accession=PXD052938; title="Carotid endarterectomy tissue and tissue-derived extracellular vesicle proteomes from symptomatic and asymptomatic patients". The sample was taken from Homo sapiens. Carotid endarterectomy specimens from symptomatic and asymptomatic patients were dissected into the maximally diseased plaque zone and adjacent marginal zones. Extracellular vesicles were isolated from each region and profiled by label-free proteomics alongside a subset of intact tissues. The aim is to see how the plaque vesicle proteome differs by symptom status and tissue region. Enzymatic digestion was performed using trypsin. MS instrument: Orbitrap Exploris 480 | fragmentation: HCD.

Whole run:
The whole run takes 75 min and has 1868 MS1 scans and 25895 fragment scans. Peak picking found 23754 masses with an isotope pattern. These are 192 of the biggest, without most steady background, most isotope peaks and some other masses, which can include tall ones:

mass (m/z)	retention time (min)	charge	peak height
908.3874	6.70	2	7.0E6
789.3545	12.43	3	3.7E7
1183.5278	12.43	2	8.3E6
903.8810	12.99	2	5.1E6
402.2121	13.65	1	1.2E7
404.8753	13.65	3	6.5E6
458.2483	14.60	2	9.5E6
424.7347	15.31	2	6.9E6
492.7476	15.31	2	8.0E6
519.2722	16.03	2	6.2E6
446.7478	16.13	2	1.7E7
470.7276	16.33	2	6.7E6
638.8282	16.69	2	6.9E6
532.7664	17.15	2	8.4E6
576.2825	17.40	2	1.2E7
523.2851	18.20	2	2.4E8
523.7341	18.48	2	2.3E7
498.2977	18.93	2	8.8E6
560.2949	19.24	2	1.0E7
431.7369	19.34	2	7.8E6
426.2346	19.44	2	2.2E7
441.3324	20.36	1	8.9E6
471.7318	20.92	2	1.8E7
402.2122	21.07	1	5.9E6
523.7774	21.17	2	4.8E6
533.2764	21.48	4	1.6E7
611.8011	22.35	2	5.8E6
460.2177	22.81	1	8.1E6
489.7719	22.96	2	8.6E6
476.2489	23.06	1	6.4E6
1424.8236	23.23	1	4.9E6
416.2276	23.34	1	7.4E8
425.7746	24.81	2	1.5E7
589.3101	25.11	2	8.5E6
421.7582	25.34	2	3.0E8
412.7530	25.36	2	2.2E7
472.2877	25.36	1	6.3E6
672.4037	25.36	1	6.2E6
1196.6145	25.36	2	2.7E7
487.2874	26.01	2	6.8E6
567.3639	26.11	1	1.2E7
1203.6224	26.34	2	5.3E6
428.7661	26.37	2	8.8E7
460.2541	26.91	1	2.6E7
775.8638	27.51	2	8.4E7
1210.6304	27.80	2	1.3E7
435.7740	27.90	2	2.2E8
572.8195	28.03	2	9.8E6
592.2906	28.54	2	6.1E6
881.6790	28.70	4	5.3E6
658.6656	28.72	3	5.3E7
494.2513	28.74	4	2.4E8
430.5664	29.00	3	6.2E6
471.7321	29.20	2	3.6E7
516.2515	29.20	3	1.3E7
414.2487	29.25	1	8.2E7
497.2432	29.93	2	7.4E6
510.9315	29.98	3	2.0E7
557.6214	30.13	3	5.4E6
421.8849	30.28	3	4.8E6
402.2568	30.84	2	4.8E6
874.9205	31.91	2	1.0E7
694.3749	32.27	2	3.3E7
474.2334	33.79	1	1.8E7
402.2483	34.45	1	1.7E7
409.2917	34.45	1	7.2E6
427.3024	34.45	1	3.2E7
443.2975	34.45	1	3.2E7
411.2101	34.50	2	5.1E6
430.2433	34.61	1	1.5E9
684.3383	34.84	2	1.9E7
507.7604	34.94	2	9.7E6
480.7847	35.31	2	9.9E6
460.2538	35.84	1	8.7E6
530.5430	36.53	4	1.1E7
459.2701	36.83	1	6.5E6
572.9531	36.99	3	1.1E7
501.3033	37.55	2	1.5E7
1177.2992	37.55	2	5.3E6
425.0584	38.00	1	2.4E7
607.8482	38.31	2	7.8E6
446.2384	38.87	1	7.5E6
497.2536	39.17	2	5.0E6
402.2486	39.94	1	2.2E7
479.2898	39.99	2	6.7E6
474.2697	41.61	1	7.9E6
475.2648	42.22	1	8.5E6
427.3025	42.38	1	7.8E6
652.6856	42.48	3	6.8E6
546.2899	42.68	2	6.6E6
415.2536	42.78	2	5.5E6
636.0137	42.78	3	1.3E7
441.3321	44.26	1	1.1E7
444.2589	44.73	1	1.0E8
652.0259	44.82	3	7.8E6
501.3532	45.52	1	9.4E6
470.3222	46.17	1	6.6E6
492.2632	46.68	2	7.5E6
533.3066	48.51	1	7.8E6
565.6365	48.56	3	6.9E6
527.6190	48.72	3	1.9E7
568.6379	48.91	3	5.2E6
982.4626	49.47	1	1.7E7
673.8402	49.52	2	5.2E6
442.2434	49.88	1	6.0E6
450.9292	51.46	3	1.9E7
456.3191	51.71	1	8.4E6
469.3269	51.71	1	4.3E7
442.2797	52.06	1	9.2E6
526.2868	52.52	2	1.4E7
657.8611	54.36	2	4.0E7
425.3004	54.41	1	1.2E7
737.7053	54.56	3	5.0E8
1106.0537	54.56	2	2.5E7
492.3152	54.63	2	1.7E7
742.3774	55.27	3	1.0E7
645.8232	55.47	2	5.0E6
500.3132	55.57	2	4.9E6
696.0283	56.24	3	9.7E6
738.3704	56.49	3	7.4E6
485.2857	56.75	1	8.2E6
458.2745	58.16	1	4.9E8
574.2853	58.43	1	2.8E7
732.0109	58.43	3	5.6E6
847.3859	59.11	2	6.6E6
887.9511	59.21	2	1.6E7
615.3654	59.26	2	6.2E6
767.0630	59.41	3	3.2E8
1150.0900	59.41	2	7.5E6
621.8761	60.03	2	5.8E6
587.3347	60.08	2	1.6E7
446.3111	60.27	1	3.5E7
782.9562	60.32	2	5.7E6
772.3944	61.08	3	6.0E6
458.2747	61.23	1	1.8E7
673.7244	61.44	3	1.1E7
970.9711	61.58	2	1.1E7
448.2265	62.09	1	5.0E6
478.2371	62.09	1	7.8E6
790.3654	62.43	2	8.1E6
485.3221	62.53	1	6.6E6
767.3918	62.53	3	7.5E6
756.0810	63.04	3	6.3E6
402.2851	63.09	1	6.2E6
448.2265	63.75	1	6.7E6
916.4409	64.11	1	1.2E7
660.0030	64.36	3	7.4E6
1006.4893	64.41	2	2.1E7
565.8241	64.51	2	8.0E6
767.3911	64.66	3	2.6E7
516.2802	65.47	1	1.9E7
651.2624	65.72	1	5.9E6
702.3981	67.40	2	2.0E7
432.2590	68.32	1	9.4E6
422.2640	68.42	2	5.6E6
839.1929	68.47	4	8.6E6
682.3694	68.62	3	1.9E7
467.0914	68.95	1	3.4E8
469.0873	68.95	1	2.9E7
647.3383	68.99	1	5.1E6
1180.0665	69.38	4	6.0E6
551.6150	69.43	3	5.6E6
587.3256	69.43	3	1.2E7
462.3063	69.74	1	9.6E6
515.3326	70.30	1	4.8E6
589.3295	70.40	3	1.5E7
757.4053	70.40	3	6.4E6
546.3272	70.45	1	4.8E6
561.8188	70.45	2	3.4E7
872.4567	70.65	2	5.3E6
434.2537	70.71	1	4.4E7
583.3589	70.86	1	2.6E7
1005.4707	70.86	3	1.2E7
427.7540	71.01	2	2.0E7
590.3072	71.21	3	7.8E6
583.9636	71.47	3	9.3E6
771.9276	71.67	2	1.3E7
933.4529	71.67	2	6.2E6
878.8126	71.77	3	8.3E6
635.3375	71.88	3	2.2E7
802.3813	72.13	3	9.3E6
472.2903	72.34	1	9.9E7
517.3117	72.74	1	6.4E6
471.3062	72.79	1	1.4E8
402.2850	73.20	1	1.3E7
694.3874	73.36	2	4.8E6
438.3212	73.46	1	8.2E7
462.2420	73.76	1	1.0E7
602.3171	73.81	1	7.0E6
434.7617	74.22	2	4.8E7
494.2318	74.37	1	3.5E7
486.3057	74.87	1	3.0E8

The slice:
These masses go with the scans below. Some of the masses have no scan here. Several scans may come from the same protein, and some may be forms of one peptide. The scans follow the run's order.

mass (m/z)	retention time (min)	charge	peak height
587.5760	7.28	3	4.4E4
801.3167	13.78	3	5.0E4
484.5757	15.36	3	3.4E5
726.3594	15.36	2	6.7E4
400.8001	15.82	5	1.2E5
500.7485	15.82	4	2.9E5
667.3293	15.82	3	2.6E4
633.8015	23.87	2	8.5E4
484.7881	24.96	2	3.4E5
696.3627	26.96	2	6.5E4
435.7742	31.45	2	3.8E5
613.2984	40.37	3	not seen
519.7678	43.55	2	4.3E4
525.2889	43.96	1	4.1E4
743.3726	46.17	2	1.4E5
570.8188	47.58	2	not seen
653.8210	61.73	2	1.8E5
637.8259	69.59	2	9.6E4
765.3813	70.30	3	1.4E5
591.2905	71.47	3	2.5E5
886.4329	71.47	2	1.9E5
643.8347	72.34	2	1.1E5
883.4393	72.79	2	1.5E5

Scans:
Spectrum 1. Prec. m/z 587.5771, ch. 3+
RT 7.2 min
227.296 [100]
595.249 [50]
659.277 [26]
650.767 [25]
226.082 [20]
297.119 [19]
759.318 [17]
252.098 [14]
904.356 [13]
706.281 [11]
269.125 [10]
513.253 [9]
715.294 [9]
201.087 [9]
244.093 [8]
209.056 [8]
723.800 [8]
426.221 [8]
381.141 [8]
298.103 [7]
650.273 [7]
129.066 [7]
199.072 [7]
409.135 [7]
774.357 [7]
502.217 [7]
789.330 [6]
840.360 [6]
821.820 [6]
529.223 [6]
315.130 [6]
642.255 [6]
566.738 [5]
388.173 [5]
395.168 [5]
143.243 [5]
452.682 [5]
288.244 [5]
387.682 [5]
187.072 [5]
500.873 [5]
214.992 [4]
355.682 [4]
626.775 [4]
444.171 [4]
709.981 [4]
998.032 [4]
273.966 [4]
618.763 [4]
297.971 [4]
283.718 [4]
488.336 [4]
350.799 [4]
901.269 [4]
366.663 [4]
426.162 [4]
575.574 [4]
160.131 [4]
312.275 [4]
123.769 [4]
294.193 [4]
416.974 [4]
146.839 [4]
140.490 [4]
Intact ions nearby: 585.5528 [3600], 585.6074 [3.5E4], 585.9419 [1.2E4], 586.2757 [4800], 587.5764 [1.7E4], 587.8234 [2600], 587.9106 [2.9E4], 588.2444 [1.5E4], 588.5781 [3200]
Ion assignments: 187.072 is int(GE); 201.087 is int(AE); 226.082 is b2-H2O; 244.093 is b2; 297.119 is b3-H2O; 298.103 is b3-NH3; 315.130 is b3; 395.168 is y6++; 426.162 is b4-H2O; 426.221 is y3; 444.171 is b4; 452.682 is y7++; 502.217 is y8++; 513.253 is y4; 566.738 is y9++; 595.249 is y10++; 650.273 is y11-H2O++; 650.767 is y11-NH3++; 659.277 is y11++; 723.800 is y12++; 759.318 is y13++; 789.330 is y6; 840.360 is y7-CH4SO; 904.356 is y7
Best match: ENAEQGEVDM[+15.9949]ESHRN
Conf.: 99%

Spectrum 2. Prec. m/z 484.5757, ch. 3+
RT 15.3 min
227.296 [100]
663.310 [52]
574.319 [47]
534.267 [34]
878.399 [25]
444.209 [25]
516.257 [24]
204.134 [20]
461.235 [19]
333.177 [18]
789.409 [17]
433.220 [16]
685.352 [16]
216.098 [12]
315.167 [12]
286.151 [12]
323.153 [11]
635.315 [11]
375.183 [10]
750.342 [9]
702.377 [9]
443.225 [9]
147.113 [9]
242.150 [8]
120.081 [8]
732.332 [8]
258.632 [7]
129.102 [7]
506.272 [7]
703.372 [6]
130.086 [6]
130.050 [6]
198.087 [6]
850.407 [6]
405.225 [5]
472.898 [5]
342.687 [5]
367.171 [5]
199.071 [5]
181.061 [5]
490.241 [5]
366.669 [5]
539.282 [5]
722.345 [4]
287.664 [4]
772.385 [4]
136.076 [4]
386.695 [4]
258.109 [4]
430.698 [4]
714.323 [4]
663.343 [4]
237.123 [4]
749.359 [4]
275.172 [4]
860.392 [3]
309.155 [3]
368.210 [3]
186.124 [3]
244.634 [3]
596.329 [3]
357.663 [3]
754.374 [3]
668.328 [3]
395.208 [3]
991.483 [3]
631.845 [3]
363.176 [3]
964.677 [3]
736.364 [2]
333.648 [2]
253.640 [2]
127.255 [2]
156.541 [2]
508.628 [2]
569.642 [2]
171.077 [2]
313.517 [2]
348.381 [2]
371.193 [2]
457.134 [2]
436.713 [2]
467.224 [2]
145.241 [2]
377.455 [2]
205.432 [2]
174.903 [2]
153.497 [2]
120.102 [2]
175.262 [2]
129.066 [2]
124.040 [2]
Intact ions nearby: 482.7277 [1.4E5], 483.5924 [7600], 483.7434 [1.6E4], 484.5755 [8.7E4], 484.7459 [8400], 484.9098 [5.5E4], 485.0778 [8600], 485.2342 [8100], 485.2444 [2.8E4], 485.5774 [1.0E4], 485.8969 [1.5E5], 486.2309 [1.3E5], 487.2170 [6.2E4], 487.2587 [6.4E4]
Ion assignments: 120.081 is imm F; 129.102 is y1-H2O; 130.086 is y1-NH3; 147.113 is y1; 186.124 is y2-H2O; 198.087 is int(SQ-H2O); 204.134 is y2; 216.098 is int(SQ); 242.150 is int(QL); 258.109 is int(QE); 258.632 is b4-H2O++; 286.151 is b2; 287.664 is y5++; 315.167 is y3-H2O; 323.153 is b5-H2O++; 333.177 is y3; 342.687 is y6-H2O++; 366.669 is b6-H2O++; 371.193 is int(LQE); 386.695 is y7-NH3++; 395.208 is y7++; 405.225 is a3; 430.698 is b7-H2O++; 433.220 is b3; 443.225 is y4-H2O; 444.209 is y4-NH3; 461.235 is y4; 506.272 is a4; 516.257 is b4-H2O; 534.267 is b4; 574.319 is y5; 635.315 is a5; 663.310 is b5; 685.352 is y6-NH3; 702.377 is y6; 722.345 is a6; 732.332 is b6-H2O; 750.342 is b6; 772.385 is y7-NH3; 789.409 is y7; 850.407 is a7; 860.392 is b7-H2O; 878.399 is b7; 991.483 is b8
Best match: REFTESQLQEGK
Conf.: 99%

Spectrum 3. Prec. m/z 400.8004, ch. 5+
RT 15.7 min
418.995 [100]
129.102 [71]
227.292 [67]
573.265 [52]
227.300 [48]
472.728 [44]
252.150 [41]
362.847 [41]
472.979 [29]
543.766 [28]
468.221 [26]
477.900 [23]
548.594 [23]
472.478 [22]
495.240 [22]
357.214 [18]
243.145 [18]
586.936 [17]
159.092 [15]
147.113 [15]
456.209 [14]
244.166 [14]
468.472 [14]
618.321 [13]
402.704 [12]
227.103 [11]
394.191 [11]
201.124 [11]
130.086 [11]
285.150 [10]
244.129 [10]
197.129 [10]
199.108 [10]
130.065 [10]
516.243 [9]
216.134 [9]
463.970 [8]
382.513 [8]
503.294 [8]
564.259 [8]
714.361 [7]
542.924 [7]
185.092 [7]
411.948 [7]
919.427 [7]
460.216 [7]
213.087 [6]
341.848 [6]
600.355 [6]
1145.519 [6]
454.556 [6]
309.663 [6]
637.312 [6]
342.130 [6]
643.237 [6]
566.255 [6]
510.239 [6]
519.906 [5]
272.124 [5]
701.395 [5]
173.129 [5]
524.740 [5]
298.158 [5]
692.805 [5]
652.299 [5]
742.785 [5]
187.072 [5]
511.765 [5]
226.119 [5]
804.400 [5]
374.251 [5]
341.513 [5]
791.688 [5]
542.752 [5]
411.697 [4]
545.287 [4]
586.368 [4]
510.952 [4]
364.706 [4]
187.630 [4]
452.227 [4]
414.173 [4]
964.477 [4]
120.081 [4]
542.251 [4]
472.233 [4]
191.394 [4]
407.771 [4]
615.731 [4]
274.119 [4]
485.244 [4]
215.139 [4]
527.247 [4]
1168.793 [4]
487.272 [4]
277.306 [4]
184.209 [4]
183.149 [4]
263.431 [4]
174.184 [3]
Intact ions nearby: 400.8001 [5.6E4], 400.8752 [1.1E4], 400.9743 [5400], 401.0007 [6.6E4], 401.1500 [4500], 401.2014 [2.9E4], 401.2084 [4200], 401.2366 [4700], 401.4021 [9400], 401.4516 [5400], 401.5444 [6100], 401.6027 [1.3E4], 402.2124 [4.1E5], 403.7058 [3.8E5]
Ion assignments: 129.102 is y1-H2O; 130.086 is y1-NH3; 147.113 is y1; 159.092 is imm W; 187.630 is y3++; 201.124 is y2-NH3; 243.145 is y4-H2O++; 252.150 is y4++; 285.150 is b5++; 309.663 is y5++; 342.130 is int(PED); 357.214 is b3; 374.251 is y3; 382.513 is y9+++; 394.191 is y6-NH3++; 402.704 is y6++; 456.209 is int(KDPD); 460.216 is y7++; 477.900 is y12+++; 503.294 is y4; 516.243 is y13+++; 524.740 is y8++; 548.594 is y14+++; 564.259 is y9-H2O++; 573.265 is y9++; 586.936 is y15+++; 618.321 is y5; 637.312 is y10++; 643.237 is int(PEDWD); 804.400 is y6; 919.427 is y7; 1145.519 is y9
Best match: IKDPDASKPEDWDERAK
Conf.: 99%

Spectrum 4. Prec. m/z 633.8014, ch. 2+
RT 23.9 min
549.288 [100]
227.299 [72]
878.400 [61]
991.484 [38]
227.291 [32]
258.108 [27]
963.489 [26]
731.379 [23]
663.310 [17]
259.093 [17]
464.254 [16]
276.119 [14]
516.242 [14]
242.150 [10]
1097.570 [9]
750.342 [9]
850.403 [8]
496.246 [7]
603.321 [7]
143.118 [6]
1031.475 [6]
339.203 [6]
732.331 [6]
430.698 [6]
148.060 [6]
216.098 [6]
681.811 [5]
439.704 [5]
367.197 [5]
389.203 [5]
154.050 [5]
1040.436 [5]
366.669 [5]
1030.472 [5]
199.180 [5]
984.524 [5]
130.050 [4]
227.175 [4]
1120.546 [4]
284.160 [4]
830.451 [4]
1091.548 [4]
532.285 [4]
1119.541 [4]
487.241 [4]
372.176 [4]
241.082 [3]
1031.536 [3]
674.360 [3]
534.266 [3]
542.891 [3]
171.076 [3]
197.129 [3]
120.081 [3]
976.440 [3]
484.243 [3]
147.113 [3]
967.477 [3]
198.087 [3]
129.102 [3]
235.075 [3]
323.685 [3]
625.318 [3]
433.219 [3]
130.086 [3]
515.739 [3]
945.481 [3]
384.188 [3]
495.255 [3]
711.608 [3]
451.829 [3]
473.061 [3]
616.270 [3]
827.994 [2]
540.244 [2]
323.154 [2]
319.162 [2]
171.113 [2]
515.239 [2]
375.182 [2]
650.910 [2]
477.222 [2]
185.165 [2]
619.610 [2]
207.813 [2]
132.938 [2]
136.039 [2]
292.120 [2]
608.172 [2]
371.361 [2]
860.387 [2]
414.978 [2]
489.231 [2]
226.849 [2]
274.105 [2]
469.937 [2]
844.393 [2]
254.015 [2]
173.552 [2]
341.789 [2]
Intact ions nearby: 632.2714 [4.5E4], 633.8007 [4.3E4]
Compared with scan 2, the neutral mass is about 185.12 Da lighter. Recurring here: that scan's b3, b4, b5, b6, b7 and b8. Moved by the same mass: scan 2's y3 to 148.060 (y1 here), y4 to 276.119 (y2 here), y5 to 389.203 (y3 here).
Ion assignments: 120.081 is imm F; 130.050 is y1-H2O; 148.060 is y1; 258.108 is y2-H2O; 259.093 is y2-NH3; 276.119 is y2; 323.154 is b5-H2O++; 366.669 is b6-H2O++; 372.176 is y3-NH3; 389.203 is y3; 430.698 is b7-H2O++; 433.219 is b3; 439.704 is b7++; 487.241 is b8-H2O++; 496.246 is b8++; 534.266 is b4; 663.310 is b5; 732.331 is b6-H2O; 750.342 is b6; 850.403 is a7; 860.387 is b7-H2O; 878.400 is b7; 963.489 is a8; 991.484 is b8; 1091.548 is a9; 1119.541 is b9; 1120.546 is b9 isotope
Best match: REFTESQLQE
Conf.: 99%

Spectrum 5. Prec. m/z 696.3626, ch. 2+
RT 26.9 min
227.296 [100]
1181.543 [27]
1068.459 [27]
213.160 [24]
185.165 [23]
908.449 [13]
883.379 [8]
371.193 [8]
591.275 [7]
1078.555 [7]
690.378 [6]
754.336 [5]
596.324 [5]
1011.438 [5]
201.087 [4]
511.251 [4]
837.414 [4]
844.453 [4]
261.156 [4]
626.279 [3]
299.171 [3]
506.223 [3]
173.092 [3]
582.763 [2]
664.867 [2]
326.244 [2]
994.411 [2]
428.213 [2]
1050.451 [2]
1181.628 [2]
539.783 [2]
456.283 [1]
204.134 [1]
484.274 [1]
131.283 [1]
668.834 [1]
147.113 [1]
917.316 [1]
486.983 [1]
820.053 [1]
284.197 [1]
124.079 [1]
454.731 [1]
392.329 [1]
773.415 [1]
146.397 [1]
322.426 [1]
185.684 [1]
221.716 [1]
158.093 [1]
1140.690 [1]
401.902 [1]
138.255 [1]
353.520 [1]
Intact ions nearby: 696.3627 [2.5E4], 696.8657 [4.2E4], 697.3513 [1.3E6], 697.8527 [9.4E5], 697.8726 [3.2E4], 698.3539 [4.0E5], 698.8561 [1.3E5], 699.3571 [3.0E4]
Ion assignments: 147.113 is y1; 173.092 is a2; 201.087 is b2; 371.193 is b4; 454.731 is y10++; 456.283 is a5; 484.274 is b5; 539.783 is y12++; 596.324 is y13++; 690.378 is y8; 773.415 is y9-CH4SO; 837.414 is y9; 844.453 is y10-CH4SO; 908.449 is y10; 1078.555 is y12
Best match: AEIGIAM[+15.9949]GSGTAVAK
Conf.: 99%
Apparently also in the isolation window: IVLGQEQDSYGGK/2 at m/z 697.35, with 204.134 is y2; 213.160 is b2; 261.156 is y3; 326.244 is b3; 511.251 is y5; 626.279 is y6; 754.336 is y7; 883.379 is y8; 1011.438 is y9; 1068.459 is y10; 1181.543 is y11

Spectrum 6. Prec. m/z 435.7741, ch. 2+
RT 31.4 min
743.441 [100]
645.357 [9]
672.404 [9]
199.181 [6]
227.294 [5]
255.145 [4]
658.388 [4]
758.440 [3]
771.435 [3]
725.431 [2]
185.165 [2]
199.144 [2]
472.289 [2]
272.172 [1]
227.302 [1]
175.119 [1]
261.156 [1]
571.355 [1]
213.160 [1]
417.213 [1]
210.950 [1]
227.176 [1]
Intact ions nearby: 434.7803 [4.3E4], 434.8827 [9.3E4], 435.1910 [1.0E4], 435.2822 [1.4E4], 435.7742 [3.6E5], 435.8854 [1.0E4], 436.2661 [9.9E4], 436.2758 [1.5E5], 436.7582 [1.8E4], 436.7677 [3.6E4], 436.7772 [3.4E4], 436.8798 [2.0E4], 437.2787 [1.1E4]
Ion assignments: no assignments
Best match: unidentified

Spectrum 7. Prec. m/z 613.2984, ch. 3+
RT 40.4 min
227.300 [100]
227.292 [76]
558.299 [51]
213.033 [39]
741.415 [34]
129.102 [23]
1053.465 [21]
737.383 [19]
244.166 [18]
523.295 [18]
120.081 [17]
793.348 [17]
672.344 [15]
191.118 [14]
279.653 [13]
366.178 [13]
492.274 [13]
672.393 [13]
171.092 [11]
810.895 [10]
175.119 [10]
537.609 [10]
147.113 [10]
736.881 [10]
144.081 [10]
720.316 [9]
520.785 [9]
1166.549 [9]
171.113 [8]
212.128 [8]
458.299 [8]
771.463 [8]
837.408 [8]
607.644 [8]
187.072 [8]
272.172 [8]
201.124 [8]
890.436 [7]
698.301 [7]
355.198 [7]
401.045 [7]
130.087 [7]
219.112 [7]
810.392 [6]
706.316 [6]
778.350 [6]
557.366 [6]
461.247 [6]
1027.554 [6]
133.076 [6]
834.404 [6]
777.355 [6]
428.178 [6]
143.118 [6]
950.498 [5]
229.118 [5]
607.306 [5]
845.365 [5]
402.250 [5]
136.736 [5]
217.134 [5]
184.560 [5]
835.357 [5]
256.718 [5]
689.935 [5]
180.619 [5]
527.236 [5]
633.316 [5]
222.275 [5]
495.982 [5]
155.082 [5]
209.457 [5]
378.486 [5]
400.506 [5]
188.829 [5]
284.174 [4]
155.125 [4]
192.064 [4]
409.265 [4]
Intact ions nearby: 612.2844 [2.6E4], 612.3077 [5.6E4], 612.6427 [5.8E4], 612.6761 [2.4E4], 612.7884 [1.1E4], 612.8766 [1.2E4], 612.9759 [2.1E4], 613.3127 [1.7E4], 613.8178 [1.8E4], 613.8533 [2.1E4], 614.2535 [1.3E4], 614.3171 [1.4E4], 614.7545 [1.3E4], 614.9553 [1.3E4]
Ion assignments: 120.081 is imm F; 175.119 is y1; 191.118 is a2; 219.112 is b2; 279.653 is y5++; 461.247 is y4; 527.236 is b9++; 558.299 is y5; 672.344 is y6; 810.392 is y14++; 810.895 is y14++ isotope; 1053.465 is b9; 1166.549 is b10
Best match: AFTGREFDELNPSAQR
Conf.: 90%

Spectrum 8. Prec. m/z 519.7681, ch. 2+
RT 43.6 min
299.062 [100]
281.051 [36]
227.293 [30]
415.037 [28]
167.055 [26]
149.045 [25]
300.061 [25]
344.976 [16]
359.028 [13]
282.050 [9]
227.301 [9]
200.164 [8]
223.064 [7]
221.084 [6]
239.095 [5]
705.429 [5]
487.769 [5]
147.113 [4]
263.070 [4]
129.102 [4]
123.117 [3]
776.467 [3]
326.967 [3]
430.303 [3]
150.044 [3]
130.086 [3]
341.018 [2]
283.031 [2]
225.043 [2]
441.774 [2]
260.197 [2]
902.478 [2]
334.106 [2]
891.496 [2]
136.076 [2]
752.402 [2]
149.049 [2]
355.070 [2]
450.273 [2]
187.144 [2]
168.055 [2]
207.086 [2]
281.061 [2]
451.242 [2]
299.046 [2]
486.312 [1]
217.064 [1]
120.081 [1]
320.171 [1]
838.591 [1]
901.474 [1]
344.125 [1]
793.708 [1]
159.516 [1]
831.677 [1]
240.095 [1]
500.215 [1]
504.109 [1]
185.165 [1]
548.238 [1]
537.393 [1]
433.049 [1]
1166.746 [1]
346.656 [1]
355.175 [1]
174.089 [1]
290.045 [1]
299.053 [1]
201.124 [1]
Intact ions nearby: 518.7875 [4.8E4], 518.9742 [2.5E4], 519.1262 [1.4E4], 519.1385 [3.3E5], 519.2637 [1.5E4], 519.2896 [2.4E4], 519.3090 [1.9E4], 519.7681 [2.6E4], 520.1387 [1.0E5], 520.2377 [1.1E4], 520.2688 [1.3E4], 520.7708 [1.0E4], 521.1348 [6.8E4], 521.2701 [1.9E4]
Ion assignments: 120.081 is imm F; 129.102 is y1-H2O; 130.086 is y1-NH3; 147.113 is y1; 260.197 is y2; 263.070 is b2; 334.106 is b3; 430.303 is y4; 487.769 is parent-CH4SO++; 705.429 is y6; 776.467 is y7; 891.496 is y8
Best match: M[+15.9949]DAFQGILK
Conf.: 90%

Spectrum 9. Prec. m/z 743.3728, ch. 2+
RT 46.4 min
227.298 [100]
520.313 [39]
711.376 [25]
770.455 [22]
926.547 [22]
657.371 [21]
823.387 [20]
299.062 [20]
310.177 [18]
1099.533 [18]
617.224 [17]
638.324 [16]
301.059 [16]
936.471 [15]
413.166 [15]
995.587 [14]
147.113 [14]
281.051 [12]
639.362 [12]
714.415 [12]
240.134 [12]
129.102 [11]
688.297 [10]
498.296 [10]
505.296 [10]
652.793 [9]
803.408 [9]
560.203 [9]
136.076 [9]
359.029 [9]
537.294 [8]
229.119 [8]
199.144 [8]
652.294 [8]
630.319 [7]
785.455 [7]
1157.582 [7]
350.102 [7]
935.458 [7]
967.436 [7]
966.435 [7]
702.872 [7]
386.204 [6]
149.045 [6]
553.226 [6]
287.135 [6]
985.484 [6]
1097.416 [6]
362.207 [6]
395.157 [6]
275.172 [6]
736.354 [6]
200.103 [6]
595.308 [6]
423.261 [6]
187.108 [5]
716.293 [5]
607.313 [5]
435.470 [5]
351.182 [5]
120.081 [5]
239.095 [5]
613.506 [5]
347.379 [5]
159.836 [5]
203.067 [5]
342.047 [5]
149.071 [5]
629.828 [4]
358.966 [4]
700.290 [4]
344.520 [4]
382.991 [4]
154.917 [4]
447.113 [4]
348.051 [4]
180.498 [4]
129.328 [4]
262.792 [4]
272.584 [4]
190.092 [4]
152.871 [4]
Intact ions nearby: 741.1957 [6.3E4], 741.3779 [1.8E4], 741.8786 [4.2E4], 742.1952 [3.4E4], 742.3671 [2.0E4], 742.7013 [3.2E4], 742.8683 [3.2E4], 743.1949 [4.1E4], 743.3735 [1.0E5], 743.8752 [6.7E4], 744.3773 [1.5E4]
Ion assignments: 129.102 is y1-H2O; 136.076 is imm Y; 147.113 is y1; 310.177 is y2; 350.102 is int(SDM[+15.9949]); 395.157 is b4-H2O; 413.166 is b4; 423.261 is y3; 505.296 is y9-CH4SO++; 520.313 is y4; 537.294 is y9++; 553.226 is b6-CH4SO; 560.203 is b5; 617.224 is b6; 638.324 is y11++; 652.294 is b7-CH4SO; 657.371 is y5; 688.297 is a7; 711.376 is parent-CH4SO++; 716.293 is b7; 770.455 is y6; 926.547 is y8; 966.435 is b9; 967.436 is b9 isotope
Best match: [-17.0265]-QVSDM[+15.9949]GVIHPLYK
Conf.: 99%

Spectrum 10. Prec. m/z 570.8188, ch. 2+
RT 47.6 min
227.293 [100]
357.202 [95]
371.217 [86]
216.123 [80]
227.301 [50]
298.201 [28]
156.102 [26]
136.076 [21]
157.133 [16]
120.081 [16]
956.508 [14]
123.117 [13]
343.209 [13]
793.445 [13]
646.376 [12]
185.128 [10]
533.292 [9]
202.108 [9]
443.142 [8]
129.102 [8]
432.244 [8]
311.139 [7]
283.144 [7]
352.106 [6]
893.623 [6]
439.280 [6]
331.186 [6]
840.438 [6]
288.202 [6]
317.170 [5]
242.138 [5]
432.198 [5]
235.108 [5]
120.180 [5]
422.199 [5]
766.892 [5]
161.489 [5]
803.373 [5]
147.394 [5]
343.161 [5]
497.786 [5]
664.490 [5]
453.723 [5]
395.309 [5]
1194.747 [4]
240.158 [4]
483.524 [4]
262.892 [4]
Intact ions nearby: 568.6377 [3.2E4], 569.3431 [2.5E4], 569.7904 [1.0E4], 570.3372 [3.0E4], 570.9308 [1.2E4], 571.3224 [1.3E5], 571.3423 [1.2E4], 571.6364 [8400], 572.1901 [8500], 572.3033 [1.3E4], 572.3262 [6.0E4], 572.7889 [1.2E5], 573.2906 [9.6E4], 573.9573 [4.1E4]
Ion assignments: 120.081 is imm F; 129.102 is y1-H2O; 136.076 is imm Y; 157.133 is a2; 185.128 is b2; 432.244 is y4; 533.292 is y5; 646.376 is y6; 793.445 is y7; 956.508 is y8
Best match: ALYFITPTSK
Conf.: 99%

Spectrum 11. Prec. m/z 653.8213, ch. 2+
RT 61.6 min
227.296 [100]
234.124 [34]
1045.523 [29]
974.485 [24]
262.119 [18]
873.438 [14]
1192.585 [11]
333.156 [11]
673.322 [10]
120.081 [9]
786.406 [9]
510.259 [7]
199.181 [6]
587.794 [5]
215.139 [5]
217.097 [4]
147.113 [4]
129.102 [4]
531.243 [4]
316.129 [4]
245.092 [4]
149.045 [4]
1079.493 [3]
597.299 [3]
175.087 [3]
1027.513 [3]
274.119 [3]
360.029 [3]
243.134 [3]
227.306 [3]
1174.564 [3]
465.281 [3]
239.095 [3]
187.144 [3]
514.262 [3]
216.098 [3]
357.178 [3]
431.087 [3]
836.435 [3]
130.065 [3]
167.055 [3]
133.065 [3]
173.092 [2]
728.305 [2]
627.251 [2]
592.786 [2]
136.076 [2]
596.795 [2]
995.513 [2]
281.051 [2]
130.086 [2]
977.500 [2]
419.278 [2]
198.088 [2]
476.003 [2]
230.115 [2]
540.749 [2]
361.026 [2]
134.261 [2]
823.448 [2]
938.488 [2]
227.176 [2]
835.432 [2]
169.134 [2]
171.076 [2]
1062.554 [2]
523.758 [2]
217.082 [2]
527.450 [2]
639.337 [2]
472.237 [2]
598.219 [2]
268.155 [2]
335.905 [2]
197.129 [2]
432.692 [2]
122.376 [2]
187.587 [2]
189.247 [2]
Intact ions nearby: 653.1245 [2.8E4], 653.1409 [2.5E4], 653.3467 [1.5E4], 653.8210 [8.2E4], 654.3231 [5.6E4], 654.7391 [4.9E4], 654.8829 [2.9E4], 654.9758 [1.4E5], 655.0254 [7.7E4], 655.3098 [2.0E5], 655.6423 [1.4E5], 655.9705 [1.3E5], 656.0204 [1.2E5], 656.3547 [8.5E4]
Ion assignments: 120.081 is imm F; 129.102 is y1-H2O; 130.086 is y1-NH3; 136.076 is imm Y; 147.113 is y1; 173.092 is int(AT); 234.124 is a2; 245.092 is b2-NH3; 262.119 is b2; 316.129 is b3-NH3; 333.156 is b3; 510.259 is y4; 514.262 is y9-H2O++; 587.794 is y10-H2O++; 596.795 is y10++; 597.299 is y10++ isotope; 673.322 is y5; 786.406 is y6; 873.438 is y7; 974.485 is y8; 1027.513 is y9-H2O; 1045.523 is y9; 1192.585 is y10
Best match: NFATSLYSM[+31.9898]IK
Conf.: 85%

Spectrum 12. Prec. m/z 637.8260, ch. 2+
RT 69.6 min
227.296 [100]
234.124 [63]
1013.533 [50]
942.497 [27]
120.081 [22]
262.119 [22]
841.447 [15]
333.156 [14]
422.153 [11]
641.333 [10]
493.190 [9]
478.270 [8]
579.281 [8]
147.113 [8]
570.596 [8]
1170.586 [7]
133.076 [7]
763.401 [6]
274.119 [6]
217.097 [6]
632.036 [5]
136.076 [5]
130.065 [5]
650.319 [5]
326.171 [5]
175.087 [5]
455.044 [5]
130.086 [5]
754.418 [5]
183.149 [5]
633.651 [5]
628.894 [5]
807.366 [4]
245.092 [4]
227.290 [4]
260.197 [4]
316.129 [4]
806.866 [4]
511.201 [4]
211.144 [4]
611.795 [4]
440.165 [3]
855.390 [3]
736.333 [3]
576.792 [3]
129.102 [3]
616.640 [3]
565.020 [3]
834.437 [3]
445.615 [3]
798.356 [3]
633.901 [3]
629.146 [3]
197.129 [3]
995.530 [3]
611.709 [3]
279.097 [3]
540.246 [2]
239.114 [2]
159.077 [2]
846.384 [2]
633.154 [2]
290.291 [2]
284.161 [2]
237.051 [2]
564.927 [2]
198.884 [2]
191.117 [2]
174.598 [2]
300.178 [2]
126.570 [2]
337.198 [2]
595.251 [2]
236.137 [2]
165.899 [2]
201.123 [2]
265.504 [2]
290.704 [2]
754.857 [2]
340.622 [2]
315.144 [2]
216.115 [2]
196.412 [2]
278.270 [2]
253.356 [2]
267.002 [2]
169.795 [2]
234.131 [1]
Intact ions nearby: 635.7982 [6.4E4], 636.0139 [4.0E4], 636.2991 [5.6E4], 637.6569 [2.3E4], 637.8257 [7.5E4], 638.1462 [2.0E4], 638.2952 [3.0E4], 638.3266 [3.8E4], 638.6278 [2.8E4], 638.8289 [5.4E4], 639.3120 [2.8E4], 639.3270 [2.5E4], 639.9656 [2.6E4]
Relative to scan 11, this peptide measures about 31.99 Da lighter. Shared peaks include that scan's b2, b3 and y1. Shifted by that mass: scan 11's y4 to 478.270, y5 to 641.333, y6 to 754.418, y7 to 841.447, y8 to 942.497.
Ion assignments: 120.081 is imm F; 129.102 is y1-H2O; 130.086 is y1-NH3; 136.076 is imm Y; 147.113 is y1; 201.123 is int(SL); 234.124 is a2; 245.092 is b2-NH3; 260.197 is y2; 262.119 is b2; 315.144 is b3-H2O; 316.129 is b3-NH3; 333.156 is b3; 478.270 is y4; 641.333 is y5; 754.418 is y6; 841.447 is y7; 942.497 is y8; 995.530 is y9-H2O; 1013.533 is y9
Best match: NFATSLYSMIK
Conf.: 99%

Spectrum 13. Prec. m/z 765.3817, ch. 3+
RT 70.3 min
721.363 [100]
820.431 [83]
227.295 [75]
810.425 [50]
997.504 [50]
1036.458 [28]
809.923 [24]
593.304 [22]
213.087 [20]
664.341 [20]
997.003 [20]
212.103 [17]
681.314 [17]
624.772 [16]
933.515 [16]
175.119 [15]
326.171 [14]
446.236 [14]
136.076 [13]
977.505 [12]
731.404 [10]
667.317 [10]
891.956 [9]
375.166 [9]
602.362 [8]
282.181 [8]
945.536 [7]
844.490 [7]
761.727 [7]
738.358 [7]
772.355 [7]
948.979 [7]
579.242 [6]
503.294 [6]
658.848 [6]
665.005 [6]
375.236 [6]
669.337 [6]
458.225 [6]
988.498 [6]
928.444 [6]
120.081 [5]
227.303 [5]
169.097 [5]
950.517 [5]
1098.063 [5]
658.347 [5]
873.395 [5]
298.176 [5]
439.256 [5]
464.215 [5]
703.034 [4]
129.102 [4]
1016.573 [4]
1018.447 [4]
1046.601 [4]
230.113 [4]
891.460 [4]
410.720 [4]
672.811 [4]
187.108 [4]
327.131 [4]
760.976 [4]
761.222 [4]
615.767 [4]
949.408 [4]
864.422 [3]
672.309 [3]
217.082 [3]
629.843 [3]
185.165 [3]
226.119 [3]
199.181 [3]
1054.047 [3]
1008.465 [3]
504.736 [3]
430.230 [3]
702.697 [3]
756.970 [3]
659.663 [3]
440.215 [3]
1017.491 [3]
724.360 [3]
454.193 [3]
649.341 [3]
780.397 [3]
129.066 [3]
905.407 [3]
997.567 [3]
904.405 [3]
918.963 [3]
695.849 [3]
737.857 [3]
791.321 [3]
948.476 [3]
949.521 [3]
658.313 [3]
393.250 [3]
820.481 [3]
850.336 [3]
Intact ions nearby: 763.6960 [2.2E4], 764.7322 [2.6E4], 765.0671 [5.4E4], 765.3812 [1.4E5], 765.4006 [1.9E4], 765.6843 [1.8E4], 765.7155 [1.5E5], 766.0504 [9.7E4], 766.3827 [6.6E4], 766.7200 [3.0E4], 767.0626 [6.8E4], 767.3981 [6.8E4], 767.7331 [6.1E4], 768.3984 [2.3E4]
Ion assignments: 120.081 is imm F; 129.066 is b2; 136.076 is imm Y; 175.119 is y1; 212.103 is b3-H2O; 213.087 is int(PD); 217.082 is int(TD); 230.113 is b3; 326.171 is int(PDL); 327.131 is b4-H2O; 410.720 is y8++; 430.230 is a5; 439.256 is int(PDLI); 440.215 is b5-H2O; 446.236 is y4; 458.225 is b5; 464.215 is int(KN[+0.9840]GY); 593.304 is y5; 615.767 is b12-H2O++; 624.772 is b12++; 629.843 is y12++; 664.341 is y6; 672.309 is b13-H2O++; 672.811 is b13-H2O++ isotope; 681.314 is b13++; 721.363 is y7; 737.857 is b14++; 820.431 is y8; 873.395 is b9; 918.963 is y17++; 933.515 is y9; 1008.465 is a10; 1018.447 is b10-H2O; 1036.458 is b10; 1046.601 is y10
Best match: GATDIDKN[+0.9840]GYPDLIVGAFGVDR
Conf.: 95%

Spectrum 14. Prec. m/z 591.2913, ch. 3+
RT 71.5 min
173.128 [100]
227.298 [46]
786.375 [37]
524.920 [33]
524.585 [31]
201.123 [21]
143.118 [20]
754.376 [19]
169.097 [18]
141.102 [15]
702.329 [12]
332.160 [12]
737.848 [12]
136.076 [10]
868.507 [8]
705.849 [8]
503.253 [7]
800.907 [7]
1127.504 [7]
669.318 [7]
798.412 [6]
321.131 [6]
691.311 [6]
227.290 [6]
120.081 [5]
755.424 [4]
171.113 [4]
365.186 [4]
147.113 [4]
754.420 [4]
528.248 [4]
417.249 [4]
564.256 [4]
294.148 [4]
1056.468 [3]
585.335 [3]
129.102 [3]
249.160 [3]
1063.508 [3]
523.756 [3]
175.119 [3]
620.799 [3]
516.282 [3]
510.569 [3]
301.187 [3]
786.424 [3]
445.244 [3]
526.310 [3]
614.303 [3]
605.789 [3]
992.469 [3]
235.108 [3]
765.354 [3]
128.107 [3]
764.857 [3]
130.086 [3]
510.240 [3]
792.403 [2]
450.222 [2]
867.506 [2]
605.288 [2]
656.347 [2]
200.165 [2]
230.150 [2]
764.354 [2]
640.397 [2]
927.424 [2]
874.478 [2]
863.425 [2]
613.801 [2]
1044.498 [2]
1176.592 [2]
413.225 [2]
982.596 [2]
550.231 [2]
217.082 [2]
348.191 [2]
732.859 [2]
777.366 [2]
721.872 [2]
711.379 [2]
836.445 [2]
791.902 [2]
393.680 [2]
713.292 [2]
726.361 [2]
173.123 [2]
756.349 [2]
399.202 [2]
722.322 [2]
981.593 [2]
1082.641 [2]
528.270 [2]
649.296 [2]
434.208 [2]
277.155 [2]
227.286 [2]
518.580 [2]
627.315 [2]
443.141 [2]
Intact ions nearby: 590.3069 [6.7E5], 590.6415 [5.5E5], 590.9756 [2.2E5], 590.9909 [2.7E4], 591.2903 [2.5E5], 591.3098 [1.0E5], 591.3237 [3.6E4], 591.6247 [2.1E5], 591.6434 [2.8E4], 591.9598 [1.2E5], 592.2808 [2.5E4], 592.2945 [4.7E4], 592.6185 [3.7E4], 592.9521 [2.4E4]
Ion assignments: 129.102 is y1-H2O; 130.086 is y1-NH3; 136.076 is imm Y; 147.113 is y1; 173.128 is a2; 201.123 is b2; 230.150 is y2-CH4SO; 294.148 is y2; 301.187 is y3-CH4SO; 332.160 is int(PAY); 348.191 is int(AYL); 365.186 is y3; 445.244 is int(IPAY); 510.240 is y4-H2O; 516.282 is int(PAYLA); 524.585 is y13+++; 524.920 is y13+++ isotope; 528.248 is y4; 564.256 is y9++; 620.799 is y10++; 627.315 is y5-CH4SO; 691.311 is y5; 702.329 is y11++; 705.849 is y12-CH4SO++; 737.848 is y12++; 754.376 is y13-CH4SO++; 777.366 is y13-H2O++; 786.375 is y13++; 992.469 is y8-CH4SO; 1056.468 is y8; 1063.508 is y9-CH4SO; 1127.504 is y9; 1176.592 is y10-CH4SO
Best match: SIPAYLAETLYYAM[+15.9949]K + a sodium ion in place of a proton (+21.982 Da) (site open)
Conf.: 90%

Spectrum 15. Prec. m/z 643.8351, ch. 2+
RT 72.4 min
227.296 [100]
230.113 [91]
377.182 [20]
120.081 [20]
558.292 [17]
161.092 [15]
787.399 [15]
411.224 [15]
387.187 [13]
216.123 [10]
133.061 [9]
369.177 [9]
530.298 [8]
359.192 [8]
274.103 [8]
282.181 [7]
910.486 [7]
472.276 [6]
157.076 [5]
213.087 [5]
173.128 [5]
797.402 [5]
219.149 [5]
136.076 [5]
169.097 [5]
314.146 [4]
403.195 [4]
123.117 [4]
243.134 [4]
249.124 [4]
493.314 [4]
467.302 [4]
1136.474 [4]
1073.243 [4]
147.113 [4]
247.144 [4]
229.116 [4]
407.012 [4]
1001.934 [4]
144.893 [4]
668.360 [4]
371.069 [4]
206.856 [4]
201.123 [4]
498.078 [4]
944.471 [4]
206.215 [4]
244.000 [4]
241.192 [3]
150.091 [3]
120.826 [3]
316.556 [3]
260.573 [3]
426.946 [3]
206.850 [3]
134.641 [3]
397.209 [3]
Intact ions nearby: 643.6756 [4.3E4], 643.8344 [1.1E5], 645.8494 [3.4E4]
Ion assignments: 120.081 is imm F; 133.061 is y1; 173.128 is a2; 201.123 is b2; 213.087 is y2-NH3; 230.113 is y2; 274.103 is int(SEG); 282.181 is int(LPA); 359.192 is a4; 369.177 is b4-H2O; 377.182 is y3; 387.187 is b4; 397.209 is int(EGLP); 411.224 is int(PALE); 558.292 is int(PALEF); 668.360 is b7; 787.399 is y7; 910.486 is b9
Best match: ISEGLPALEFPN
Conf.: 98%

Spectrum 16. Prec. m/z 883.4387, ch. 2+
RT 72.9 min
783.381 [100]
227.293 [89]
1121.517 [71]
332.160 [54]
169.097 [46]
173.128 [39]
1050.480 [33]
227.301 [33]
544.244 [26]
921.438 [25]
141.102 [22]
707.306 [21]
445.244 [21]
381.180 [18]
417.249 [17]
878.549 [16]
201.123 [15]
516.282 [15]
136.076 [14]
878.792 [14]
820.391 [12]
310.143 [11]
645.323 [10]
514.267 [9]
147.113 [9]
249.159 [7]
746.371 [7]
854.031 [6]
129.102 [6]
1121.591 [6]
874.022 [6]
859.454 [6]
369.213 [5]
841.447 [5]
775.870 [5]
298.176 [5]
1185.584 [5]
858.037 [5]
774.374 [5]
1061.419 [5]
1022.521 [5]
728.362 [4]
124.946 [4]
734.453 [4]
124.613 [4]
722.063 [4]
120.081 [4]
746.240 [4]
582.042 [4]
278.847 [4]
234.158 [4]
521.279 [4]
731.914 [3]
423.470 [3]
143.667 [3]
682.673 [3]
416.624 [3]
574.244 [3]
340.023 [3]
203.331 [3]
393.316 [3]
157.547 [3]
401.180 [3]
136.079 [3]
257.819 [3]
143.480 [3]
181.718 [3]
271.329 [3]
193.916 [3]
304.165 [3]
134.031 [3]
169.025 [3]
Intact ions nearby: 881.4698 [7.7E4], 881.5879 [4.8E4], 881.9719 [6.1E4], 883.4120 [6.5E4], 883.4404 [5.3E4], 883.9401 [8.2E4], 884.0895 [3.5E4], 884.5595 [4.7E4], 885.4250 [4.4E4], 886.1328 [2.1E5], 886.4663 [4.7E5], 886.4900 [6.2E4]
Relative to scan 14, the neutral mass is about 5.99 Da lighter. Recurring here: scan 14's b2 and y1. Moved by the same mass, divided by the ion's charge: scan 14's y8 to 1050.480, y9 to 1121.517, y13++ to 783.381.
Ion assignments: 129.102 is y1-H2O; 136.076 is imm Y; 141.102 is int(PA-CO); 147.113 is y1; 169.097 is int(PA); 173.128 is a2; 201.123 is b2; 298.176 is b3; 310.143 is y2; 332.160 is int(PAY); 369.213 is b4; 381.180 is y3; 445.244 is int(IPAY); 514.267 is b5-H2O; 516.282 is int(PAYLA); 544.244 is y4; 645.323 is int(PAYLAE); 707.306 is y5; 774.374 is y13-H2O++; 783.381 is y13++; 820.391 is y6; 921.438 is y7; 1050.480 is y8; 1121.517 is y9
Best match: SIPAYLAETLYYAM[+31.9898]K
Conf.: 90%

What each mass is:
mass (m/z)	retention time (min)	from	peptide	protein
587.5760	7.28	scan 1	ENAEQGEVDM[+15.9949]ESHRN	CD99
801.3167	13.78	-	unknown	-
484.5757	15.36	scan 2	REFTESQLQEGK	TAGLN
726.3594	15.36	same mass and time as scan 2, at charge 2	REFTESQLQEGK	TAGLN
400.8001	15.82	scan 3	IKDPDASKPEDWDERAK	CALR
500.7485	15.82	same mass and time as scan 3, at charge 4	IKDPDASKPEDWDERAK	CALR
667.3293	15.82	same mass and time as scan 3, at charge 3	IKDPDASKPEDWDERAK	CALR
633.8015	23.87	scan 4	REFTESQLQE	TAGLN
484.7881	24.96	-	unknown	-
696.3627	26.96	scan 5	AEIGIAM[+15.9949]GSGTAVAK	ATP2A2 (or a close relative)
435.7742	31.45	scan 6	unknown	-
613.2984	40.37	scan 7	AFTGREFDELNPSAQR	ATP2A2
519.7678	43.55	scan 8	M[+15.9949]DAFQGILK	CALHM5
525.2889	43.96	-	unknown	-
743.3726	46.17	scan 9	[-17.0265]-QVSDM[+15.9949]GVIHPLYK	SGCB
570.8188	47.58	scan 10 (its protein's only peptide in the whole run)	ALYFITPTSK	STXBP3 (rests on one peptide)
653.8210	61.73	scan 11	NFATSLYSM[+31.9898]IK	ANXA5
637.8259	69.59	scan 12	NFATSLYSMIK	ANXA5
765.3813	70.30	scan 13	GATDIDKN[+0.9840]GYPDLIVGAFGVDR	ITGAV
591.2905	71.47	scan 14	SIPAYLAETLYYAM[+15.9949]K with a sodium ion in place of a proton (+21.982 Da) (unlocalised)	ANXA5
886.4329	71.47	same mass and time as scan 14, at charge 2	SIPAYLAETLYYAM[+15.9949]K with a sodium ion in place of a proton (+21.982 Da) (unlocalised)	ANXA5
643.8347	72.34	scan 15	ISEGLPALEFPN	C9
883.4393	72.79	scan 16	SIPAYLAETLYYAM[+31.9898]K	ANXA5

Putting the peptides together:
- Scans 2 and 4: 2 peptides of Transgelin (TAGLN, Q01995). These scans cover residues 161-172 of its 201 residues.
- Scans 5 and 7: 2 peptides of Sarcoplasmic/endoplasmic reticulum calcium ATPase 2 (ATP2A2, P16615). These scans cover residues 651-666 and 713-727 of its 1042 residues. 1 of the peptides could also come from a close relative.
- Scans 11, 12, 14 and 16: 2 peptides of Annexin A5 (ANXA5, P08758). These scans cover residues 246-260 and 291-301 of its 320 residues.